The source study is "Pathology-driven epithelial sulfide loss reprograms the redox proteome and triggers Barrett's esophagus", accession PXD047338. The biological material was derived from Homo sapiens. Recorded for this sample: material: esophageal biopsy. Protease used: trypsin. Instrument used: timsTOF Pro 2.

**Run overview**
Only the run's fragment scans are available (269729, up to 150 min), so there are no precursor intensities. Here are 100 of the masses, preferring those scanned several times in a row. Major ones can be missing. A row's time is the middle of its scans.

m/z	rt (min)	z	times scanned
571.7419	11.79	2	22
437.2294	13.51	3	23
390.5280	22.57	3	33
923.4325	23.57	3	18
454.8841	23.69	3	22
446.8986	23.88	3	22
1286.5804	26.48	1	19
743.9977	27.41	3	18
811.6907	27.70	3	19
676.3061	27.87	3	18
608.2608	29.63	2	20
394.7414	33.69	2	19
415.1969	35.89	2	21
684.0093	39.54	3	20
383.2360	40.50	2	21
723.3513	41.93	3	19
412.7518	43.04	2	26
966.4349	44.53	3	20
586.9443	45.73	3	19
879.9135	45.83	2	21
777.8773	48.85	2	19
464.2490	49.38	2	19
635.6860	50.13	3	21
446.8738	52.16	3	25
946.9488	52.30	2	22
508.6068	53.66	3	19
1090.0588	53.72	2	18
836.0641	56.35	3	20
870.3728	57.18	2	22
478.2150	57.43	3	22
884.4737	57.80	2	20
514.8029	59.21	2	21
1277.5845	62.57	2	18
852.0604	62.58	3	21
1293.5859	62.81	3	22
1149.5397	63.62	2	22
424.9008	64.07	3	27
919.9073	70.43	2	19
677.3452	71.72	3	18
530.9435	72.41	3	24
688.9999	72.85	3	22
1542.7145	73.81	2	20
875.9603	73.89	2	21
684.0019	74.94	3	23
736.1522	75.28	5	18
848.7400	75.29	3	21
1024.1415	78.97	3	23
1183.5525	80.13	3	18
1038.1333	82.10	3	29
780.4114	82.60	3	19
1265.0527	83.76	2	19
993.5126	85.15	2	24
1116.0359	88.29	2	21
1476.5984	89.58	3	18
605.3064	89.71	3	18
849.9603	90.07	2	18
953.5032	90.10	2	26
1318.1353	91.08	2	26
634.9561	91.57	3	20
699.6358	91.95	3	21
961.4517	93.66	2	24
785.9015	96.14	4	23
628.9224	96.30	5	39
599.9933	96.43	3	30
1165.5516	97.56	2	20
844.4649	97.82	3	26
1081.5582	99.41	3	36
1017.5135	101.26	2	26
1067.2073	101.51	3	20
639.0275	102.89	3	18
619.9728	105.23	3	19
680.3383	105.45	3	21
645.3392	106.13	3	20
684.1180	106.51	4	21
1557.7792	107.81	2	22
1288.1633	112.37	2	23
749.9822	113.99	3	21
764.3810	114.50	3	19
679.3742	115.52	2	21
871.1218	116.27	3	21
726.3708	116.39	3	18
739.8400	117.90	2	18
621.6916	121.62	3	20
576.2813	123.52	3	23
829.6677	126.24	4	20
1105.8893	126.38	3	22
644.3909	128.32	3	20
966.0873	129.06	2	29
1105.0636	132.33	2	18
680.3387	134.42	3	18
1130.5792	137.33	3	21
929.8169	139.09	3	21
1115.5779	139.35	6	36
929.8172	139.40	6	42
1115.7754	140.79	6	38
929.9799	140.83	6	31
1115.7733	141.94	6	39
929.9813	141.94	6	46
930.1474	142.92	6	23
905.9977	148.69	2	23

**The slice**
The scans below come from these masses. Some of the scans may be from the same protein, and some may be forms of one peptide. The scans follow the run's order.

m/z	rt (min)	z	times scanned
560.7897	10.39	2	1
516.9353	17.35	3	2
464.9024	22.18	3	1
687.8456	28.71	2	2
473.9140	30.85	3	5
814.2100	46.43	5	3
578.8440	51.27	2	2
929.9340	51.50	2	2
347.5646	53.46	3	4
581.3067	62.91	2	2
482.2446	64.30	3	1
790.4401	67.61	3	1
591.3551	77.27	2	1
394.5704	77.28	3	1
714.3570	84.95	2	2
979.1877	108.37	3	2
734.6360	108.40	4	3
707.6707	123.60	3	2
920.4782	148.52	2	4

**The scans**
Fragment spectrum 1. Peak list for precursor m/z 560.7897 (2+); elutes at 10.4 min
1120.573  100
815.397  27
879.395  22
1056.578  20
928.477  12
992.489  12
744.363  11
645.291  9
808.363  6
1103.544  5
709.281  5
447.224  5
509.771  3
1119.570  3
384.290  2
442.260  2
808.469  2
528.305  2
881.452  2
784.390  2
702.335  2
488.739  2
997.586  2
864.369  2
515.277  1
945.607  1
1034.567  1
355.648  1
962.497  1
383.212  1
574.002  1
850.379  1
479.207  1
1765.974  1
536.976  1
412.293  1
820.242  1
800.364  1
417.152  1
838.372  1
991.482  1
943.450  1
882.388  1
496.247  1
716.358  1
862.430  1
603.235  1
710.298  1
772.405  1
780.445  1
Marked peaks: 447.224 = y4, 709.281 = y6 +M(ox)D, 808.363 = y7 +V, 879.395 = y8 +A, 992.489 = y9 +L, 412.293 = b4, 645.291 = y6-CH4SO, 815.397 = y8-CH4SO, 928.477 = y9-CH4SO, 744.363 = b7-NH3, 1120.573 = precursor
Best match: KLAVM(ox)DSQGR
Est. probability: 99%
Other candidates: none

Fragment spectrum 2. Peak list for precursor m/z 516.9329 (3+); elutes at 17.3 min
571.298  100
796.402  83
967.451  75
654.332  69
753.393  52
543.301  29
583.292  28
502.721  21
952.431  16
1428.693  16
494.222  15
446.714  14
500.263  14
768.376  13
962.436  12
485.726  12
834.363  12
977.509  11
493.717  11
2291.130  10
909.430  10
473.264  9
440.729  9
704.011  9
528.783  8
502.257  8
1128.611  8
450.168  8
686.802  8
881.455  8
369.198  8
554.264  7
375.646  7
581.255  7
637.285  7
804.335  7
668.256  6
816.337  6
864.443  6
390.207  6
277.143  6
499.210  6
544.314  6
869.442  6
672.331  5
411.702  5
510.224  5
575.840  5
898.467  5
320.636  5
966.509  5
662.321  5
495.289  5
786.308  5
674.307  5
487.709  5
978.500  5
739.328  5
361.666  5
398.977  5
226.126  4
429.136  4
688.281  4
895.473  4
Marked peaks: 369.198 = y3 +GHR, 583.292 = y5 +VN(deam), 654.332 = y6 +A, 753.393 = y7 +V, 881.455 = y8 +Q, 978.500 = y9 +P, 500.263 = b4, 571.298 = b5 +A, 796.402 = b7 +PQ, 895.473 = b8 +V, 966.509 = b9 +A, 554.264 = b5-NH3, 277.143 = b5-H2O++, 543.301 = a5, 495.289 = PQVAV internal
Best match: RQQSAPQVAVN(deam)GHR
Est. probability: 98%
Other candidates: none

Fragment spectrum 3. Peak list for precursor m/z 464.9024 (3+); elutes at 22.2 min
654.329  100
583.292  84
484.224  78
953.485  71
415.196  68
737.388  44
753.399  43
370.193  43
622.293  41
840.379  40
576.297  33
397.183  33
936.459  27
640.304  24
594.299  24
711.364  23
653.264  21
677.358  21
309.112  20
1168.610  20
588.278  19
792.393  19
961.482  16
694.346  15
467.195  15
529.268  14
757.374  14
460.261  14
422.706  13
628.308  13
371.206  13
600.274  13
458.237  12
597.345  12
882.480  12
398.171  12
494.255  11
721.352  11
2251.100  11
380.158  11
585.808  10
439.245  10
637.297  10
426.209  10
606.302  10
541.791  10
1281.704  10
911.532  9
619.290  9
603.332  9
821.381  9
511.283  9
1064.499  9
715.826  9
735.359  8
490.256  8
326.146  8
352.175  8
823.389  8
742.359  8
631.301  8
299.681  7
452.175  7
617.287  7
Against scan 2, the neutral mass is about 156.09 Da lighter. Shared peaks include that scan's y5, y6 and y7. Shifted by that mass: scan 2's b5 to 415.196 (b4 here), b7 to 640.304 (b6 here).
Marked peaks: 484.224 = y4, 583.292 = y5 +V, 654.329 = y6 +A, 753.399 = y7 +V, 415.196 = b4, 640.304 = b6 +PQ, 352.175 = y3-NH3, 467.195 = y4-NH3, 637.297 = y6-NH3, 961.482 = y9-NH3, 326.146 = b3-H2O, 397.183 = b4-H2O, 398.171 = b4-NH3, 622.293 = b6-H2O, 792.393 = b8-H2O, 1064.499 = b11-NH3
Best match: QQSAPQVAVN(deam)GHR
Est. probability: 65%
Other candidates: QQSAPQVAVNGHR(cit) (prob. 20%)

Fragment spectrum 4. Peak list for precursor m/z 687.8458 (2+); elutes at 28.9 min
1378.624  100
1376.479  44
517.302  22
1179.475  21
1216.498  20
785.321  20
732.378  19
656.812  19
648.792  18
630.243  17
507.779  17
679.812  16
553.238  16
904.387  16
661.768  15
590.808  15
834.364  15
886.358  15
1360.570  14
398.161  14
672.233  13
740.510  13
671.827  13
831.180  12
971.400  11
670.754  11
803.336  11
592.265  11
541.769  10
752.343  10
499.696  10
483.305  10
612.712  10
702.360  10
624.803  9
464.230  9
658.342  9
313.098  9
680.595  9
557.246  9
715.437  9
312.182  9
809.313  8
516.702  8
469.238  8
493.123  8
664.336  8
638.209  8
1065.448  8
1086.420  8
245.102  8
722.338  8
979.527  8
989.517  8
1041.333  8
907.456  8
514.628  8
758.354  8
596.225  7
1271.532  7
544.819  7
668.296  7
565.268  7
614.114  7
Marked peaks: 312.182 = y2 +HR, 398.161 = b4, 722.338 = b7 +PQV
Best match: (pyro)-QQSAPQVAVNGHR
Est. probability: 90%
Other candidates: none

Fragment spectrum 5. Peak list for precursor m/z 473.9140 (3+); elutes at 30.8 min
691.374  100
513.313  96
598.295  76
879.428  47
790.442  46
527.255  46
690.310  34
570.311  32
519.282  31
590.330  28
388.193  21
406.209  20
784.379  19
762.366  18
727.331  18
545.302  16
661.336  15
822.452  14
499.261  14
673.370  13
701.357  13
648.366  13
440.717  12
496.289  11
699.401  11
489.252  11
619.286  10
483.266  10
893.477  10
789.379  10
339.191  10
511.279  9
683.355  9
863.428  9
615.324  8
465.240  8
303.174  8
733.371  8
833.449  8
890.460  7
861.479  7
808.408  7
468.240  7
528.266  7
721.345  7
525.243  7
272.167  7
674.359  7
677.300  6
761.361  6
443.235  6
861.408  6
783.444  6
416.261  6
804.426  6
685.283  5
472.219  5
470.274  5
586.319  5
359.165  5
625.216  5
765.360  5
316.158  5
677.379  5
Marked peaks: 303.174 = y2 +QR, 416.261 = y3 +L, 513.313 = y4 +P, 822.452 = y7 +ET(-h2o)P, 893.477 = y8 +A, 359.165 = b3 +DRS, 527.255 = b5 +PA, 598.295 = b6 +A, 727.331 = b7 +E, 496.289 = y4-NH3, 804.426 = y7-H2O, 499.261 = a5, 468.240 = precursor-NH3+++
Best match: DRSPAAET(-h2o)PPLQR
Est. probability: 85%
Other candidates: none

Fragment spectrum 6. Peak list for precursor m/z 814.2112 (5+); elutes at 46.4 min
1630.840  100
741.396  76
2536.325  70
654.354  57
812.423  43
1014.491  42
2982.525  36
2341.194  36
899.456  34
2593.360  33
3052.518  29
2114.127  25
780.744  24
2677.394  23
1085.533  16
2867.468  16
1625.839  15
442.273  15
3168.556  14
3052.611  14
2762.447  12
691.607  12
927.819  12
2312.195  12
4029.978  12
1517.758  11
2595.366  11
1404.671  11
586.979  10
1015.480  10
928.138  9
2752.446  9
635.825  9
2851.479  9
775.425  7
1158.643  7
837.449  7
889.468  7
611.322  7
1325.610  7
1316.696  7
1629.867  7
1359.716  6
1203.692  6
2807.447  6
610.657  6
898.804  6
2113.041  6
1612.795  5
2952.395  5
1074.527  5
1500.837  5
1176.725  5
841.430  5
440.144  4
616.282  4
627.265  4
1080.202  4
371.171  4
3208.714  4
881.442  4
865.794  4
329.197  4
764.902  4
Marked peaks: 329.197 = y3 +GPR, 442.273 = y4 +L, 654.354 = y6 +PD, 741.396 = y7 +S, 812.423 = y8 +A, 899.456 = y9 +S, 1014.491 = y10 +D, 1085.533 = y11 +A, 1203.692 = b12, 1500.837 = b15 +PEA, 1629.867 = b16 +E, 586.979 = b17+++ +E, 610.657 = b18+++ +A, 2114.127 = b20 +QR, 780.744 = b22+++ +PE, 2536.325 = b24 +PV, 2593.360 = b25 +G, 898.804 = b26+++ +T, 927.819 = b27+++ +S, 2982.525 = b29 +SN, 3168.556 = b31 +AD, 881.442 = y9-H2O, 2677.394 = b26-NH3, 2851.479 = b28-NH3, 627.265 = PEAEEA internal
Best match: GAGR(me)GRPQAKPIPEAEEAQRPEPVGTSSNADSASPDLGPR
Est. probability: 10%
Other candidates: GAGRGR(me)PQAKPIPEAEEAQRPEPVGTSSNADSASPDLGPR (prob. 10%); GAGRGRPQAK(me)PIPEAEEAQRPEPVGTSSNADSASPDLGPR (prob. 5%)

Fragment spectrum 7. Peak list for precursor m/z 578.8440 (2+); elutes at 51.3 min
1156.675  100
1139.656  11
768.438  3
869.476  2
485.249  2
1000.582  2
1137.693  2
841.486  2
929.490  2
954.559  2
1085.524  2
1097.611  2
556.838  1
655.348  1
Marked peaks: 1000.582 = y10, 485.249 = b5, 655.348 = b7 +GL, 768.438 = b8 +L, 869.476 = b9 +T, 841.486 = y8-NH3, 1156.675 = precursor
Best match: RAAGEGLLTLR
Est. probability: 90%
Other candidates: none

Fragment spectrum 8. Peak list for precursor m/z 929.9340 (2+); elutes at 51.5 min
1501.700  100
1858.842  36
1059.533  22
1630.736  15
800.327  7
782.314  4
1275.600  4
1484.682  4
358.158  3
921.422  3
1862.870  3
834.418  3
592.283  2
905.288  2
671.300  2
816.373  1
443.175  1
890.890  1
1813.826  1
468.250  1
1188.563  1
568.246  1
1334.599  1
Marked peaks: 592.283 = y6, 834.418 = y8 +LE, 1059.533 = y10 +PQ, 1188.563 = y11 +E, 1275.600 = y12 +S, 1501.700 = y14 +PE, 1630.736 = y15 +E, 358.158 = b3 +DLE, 671.300 = b6 +PES, 800.327 = b7 +E, 1484.682 = y14-NH3, 782.314 = b7-H2O, 921.422 = precursor-NH3++, 1858.842 = precursor, 443.175 = EPES internal
Best match: DLEPESEPQLESETAGK
Est. probability: 90%
Other candidates: none

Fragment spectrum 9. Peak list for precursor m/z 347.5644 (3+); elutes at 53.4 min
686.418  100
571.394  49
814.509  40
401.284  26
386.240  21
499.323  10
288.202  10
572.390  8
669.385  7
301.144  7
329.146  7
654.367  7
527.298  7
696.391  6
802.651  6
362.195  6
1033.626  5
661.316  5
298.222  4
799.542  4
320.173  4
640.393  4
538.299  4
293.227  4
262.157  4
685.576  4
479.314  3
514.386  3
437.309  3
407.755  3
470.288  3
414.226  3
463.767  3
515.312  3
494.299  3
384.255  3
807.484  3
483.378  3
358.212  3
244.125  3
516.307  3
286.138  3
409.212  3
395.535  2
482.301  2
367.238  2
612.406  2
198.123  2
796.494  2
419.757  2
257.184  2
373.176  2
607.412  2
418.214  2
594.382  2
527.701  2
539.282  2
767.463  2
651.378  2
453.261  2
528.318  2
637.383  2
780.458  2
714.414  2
Marked peaks: 288.202 = y2 +IR, 401.284 = y3 +I, 571.394 = y5 +GL, 686.418 = y6 +D, 814.509 = y7 +K, 407.755 = y7++, 470.288 = b4, 640.393 = b6 +GL, 384.255 = y3-NH3, 669.385 = y6-NH3, 796.494 = y7-H2O, 453.261 = b4-NH3, 612.406 = a6, 244.125 = KD internal, 286.138 = DGL internal
Best match: LIKDGLIIR
Est. probability: 99%
Other candidates: none

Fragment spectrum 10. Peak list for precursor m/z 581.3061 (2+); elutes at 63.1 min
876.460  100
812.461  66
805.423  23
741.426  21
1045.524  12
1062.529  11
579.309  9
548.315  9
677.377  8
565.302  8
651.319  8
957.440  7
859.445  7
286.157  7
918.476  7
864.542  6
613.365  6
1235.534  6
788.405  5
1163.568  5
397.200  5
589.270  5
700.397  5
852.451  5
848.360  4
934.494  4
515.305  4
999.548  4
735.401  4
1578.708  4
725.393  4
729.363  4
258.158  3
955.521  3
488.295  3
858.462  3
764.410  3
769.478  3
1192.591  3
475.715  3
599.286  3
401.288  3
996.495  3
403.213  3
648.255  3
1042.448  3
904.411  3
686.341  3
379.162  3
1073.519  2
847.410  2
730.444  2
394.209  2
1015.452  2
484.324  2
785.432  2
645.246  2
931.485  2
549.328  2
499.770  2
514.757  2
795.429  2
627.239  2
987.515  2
Marked peaks: 401.288 = y3 +LLR, 548.315 = y4 +M(ox), 677.377 = y5 +E, 805.423 = y6 +Q, 403.213 = y6++, 876.460 = y7 +A, 1062.529 = y8 +W, 286.157 = b2 +VW, 987.515 = b8, 484.324 = y4-CH4SO, 613.365 = y5-CH4SO, 741.426 = y6-CH4SO, 788.405 = y6-NH3, 394.209 = y6-H2O++, 812.461 = y7-CH4SO, 858.462 = y7-H2O, 859.445 = y7-NH3, 1045.524 = y8-NH3, 258.158 = a2
Best match: VWAQEM(ox)LLR
Est. probability: 99%
Other candidates: none

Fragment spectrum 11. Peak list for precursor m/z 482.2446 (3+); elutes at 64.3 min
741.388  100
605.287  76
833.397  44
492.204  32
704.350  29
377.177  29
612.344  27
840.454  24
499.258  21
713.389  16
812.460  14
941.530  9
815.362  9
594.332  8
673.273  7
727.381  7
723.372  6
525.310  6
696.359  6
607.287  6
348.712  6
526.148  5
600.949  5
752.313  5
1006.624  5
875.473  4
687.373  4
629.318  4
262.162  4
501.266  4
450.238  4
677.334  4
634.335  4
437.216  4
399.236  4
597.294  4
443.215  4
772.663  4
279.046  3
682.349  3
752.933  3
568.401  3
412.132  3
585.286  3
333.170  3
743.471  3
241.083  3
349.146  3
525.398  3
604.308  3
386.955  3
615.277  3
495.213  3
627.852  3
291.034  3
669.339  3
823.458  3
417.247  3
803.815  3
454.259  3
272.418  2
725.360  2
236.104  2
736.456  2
Marked peaks: 377.177 = y3 +DSR, 492.204 = y4 +D, 605.287 = y5 +L, 704.350 = y6 +V, 833.397 = y7 +E, 499.258 = b4, 612.344 = b5 +L, 741.388 = b6 +E, 840.454 = b7 +V, 594.332 = b5-H2O, 723.372 = b6-H2O, 713.389 = a6, 812.460 = a7, 443.215 = VLDD internal
Best match: QRDVLEVLDDSR
Est. probability: 90%
Other candidates: none

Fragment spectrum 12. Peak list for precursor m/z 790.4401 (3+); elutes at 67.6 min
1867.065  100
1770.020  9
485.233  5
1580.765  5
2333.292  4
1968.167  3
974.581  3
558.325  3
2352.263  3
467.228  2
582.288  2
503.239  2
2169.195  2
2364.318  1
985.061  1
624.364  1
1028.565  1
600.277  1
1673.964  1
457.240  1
Marked peaks: 974.581 = y9, 1770.020 = y18, 1867.065 = y19 +P, 2169.195 = y22 +NST, 503.239 = b5, 485.233 = b5-H2O, 582.288 = b6-H2O
Best match: SLNSTPPPPPAPAPAPPPALARPR
Est. probability: 60%
Other candidates: none

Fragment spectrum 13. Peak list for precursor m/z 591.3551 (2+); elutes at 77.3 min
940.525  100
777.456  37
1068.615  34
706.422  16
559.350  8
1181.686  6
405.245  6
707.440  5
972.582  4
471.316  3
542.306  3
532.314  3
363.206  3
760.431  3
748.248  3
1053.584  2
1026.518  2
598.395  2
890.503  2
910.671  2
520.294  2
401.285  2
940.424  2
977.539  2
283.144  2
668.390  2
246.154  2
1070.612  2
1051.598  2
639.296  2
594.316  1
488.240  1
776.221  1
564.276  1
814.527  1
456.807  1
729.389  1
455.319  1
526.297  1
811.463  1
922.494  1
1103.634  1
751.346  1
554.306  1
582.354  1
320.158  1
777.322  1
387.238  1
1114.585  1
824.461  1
Marked peaks: 246.154 = y2 +AR, 559.350 = y5 +SLL, 706.422 = y6 +F, 777.456 = y7 +A, 940.525 = y8 +Y, 1068.615 = y9 +K, 405.245 = b3 +IKY, 760.431 = y7-NH3, 922.494 = y8-H2O, 1051.598 = y9-NH3, 526.297 = y9-NH3++, 387.238 = b3-H2O, 582.354 = precursor-H2O++
Best match: IKYAFSLLAR
Est. probability: 99%
Other candidates: none

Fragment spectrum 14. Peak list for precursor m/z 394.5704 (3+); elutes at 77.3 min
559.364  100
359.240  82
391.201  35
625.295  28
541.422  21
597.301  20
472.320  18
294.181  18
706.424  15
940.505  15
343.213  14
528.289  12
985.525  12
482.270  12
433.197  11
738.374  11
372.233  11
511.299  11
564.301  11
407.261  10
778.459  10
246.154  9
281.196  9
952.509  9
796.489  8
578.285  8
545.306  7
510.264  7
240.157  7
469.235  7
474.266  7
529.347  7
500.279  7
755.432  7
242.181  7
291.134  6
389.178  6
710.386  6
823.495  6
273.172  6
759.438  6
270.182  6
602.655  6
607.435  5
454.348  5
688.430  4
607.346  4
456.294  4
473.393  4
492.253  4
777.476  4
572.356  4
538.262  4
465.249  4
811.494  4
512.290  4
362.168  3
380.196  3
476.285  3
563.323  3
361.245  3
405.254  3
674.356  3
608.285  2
Same neutral mass as scan 13, at another charge and at about the same time. The peaks in common include scan 13's b3, y2, y5 and y6.
Marked peaks: 246.154 = y2 +AR, 359.240 = y3 +L, 472.320 = y4 +L, 559.364 = y5 +S, 706.424 = y6 +F, 777.476 = y7 +A, 405.254 = b3 +IKY, 476.285 = b4 +A, 710.386 = b6 +FS, 759.438 = y7-H2O
Best match: IKYAFSLLAR
Est. probability: 99%
Other candidates: none

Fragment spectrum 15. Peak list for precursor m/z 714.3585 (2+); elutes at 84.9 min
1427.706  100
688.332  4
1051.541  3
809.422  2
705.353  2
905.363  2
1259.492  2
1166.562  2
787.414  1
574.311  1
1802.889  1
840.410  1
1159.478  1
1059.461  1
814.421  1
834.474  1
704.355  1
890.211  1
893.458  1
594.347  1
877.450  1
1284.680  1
Marked peaks: 704.355 = y6, 1051.541 = b9, 1166.562 = b10 +D, 705.353 = precursor-H2O++, 1427.706 = precursor
Best match: (pyro)-QRDVLEVLDDSR
Est. probability: 90%
Other candidates: none

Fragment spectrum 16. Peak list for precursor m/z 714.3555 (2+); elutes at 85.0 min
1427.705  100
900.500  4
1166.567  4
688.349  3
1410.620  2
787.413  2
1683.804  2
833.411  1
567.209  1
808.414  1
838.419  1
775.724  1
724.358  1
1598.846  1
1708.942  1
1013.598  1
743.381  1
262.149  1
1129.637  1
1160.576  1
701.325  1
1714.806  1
Marked peaks: 262.149 = y2 +SR, 833.411 = y7, 1160.576 = y10 +DVL, 724.358 = b6, 1166.567 = b10, 1427.705 = precursor
Best match: (pyro)-QRDVLEVLDDSR
Est. probability: 90%
Other candidates: none

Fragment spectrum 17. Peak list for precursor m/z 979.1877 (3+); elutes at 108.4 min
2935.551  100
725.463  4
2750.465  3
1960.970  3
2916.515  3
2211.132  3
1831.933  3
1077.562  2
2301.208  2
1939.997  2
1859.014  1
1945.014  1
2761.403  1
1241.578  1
Marked peaks: 725.463 = y7, 1859.014 = y17, 2301.208 = y21, 1077.562 = b10, 1831.933 = b17, 1960.970 = b18 +E, 2761.403 = b26
Best match: VSPDHVTLLDPASKEELESYPLGAIVR
Est. probability: 60%
Other candidates: none

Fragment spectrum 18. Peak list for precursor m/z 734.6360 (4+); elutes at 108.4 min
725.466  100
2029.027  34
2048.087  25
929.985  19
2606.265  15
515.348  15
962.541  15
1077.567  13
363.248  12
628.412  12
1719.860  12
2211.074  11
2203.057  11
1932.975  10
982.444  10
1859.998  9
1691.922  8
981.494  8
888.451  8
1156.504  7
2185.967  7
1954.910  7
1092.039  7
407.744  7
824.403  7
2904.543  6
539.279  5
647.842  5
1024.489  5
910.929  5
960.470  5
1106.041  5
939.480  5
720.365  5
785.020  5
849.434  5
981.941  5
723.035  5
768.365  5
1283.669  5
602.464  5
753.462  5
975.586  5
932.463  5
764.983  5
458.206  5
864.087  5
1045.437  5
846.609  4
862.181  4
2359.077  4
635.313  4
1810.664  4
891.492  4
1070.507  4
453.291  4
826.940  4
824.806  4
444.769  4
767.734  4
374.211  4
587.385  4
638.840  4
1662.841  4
Marked peaks: 628.412 = y6, 725.466 = y7 +P, 444.769 = y8++ +Y, 929.985 = y17++, 635.313 = b6, 849.434 = b8 +TL, 962.541 = b9 +L, 1077.567 = b10 +D, 539.279 = b10++, 2211.074 = b20, 1106.041 = b20++
Best match: VSPDHVTLLDPASKEELESYPLGAIVR
Est. probability: 90%
Other candidates: none

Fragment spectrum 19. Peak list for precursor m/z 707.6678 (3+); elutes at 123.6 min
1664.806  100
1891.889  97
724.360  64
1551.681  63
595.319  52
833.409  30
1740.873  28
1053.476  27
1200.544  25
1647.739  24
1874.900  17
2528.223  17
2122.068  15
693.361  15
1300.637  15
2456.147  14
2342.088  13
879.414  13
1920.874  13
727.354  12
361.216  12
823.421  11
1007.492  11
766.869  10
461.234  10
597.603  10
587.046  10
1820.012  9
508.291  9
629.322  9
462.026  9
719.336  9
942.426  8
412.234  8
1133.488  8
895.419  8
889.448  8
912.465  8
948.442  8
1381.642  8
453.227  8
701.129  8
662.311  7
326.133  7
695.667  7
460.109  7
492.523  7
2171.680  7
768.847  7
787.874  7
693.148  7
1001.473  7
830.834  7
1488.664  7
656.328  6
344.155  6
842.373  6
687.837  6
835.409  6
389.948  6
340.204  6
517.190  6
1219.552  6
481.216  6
Marked peaks: 361.216 = y3 +VSR, 508.291 = y4 +F, 595.319 = y5 +S, 724.360 = y6 +E, 823.421 = y7 +V, 1053.476 = y9 +DD, 1200.544 = y10 +F, 1551.681 = y13 +N(deam)HV, 1664.806 = y14 +L, 889.448 = y15++ +I, 461.234 = b8++, 1647.739 = y14-NH3, 1874.900 = y16-H2O, 326.133 = b3-H2O
Best match: EVDILN(deam)HVFDDVESFVSR
Est. probability: 75%
Other candidates: none

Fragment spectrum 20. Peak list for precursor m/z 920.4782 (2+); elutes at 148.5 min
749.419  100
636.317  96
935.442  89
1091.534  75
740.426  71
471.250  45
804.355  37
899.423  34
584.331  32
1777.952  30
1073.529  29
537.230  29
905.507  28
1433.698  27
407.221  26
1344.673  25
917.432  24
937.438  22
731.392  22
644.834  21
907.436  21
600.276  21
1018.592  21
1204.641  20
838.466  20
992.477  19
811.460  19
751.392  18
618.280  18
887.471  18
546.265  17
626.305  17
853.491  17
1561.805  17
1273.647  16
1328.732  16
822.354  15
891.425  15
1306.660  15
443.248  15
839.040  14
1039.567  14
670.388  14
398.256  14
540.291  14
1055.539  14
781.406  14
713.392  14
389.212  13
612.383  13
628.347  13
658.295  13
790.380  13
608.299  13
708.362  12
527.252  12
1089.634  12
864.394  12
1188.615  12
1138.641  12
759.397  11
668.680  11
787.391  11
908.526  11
Marked peaks: 407.221 = y3 +QLF, 749.419 = y7, 905.507 = y9 +GV, 1018.592 = y10 +L, 1089.634 = y11 +A, 537.230 = b6, 822.354 = b9 +VDA, 935.442 = b10 +L, 992.477 = b11 +G, 1091.534 = b12 +V, 1204.641 = b13 +L, 1561.805 = b17, 618.280 = b7-H2O, 804.355 = b9-H2O, 917.432 = b10-H2O, 1073.529 = b12-H2O, 1344.673 = b15-H2O
Best match: GFSSGTVDALGVLTGAQLF
Est. probability: 99%
Other candidates: none

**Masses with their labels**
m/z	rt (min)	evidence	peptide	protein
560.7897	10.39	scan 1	KLAVM(ox)DSQGR	EPS8L1
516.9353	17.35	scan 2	RQQSAPQVAVN(deam)GHR	EPS8L1
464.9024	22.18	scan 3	QQSAPQVAVN(deam)GHR (site uncertain)	EPS8L1
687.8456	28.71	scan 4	(pyro)-QQSAPQVAVNGHR	EPS8L1
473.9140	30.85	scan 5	DRSPAAET(-h2o)PPLQR	EPS8L1
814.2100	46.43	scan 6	GAGR(me)GRPQAKPIPEAEEAQRPEPVGTSSNADSASPDLGPR (only a guess)	EPS8L1, if the peptide is right
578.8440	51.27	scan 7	RAAGEGLLTLR	EPS8L1
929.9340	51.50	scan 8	DLEPESEPQLESETAGK	EPS8L1
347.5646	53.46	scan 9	LIKDGLIIR	RPL19
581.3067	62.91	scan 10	VWAQEM(ox)LLR	EPS8L1
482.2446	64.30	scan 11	QRDVLEVLDDSR	EPS8L1
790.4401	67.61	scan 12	SLNSTPPPPPAPAPAPPPALARPR (uncertain)	EPS8L1, if the peptide is right
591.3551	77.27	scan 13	IKYAFSLLAR	EPS8L1
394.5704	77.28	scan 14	IKYAFSLLAR	EPS8L1
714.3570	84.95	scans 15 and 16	(pyro)-QRDVLEVLDDSR	EPS8L1
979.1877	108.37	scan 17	VSPDHVTLLDPASKEELESYPLGAIVR (uncertain)	EPS8L1, if the peptide is right
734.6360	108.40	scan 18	VSPDHVTLLDPASKEELESYPLGAIVR	EPS8L1
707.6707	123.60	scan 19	EVDILN(deam)HVFDDVESFVSR (uncertain)	EPS8L1, if the peptide is right
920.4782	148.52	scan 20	GFSSGTVDALGVLTGAQLF	EPS8L1

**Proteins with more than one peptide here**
- Scans 1, 2, 3, 4, 5, 7, 8, 10, 11, 13, 14, 15, 16, 18 and 20: 11 peptides of Epidermal growth factor receptor kinase substrate 8-like protein 1 (EPS8L1, Q8TE68). These scans cover residues 61-106, 180-192, 297-307, 323-332, 451-481, 501-512 and 647-665 of its 723 residues. Scans 6, 12, 17 and 19 may belong here too.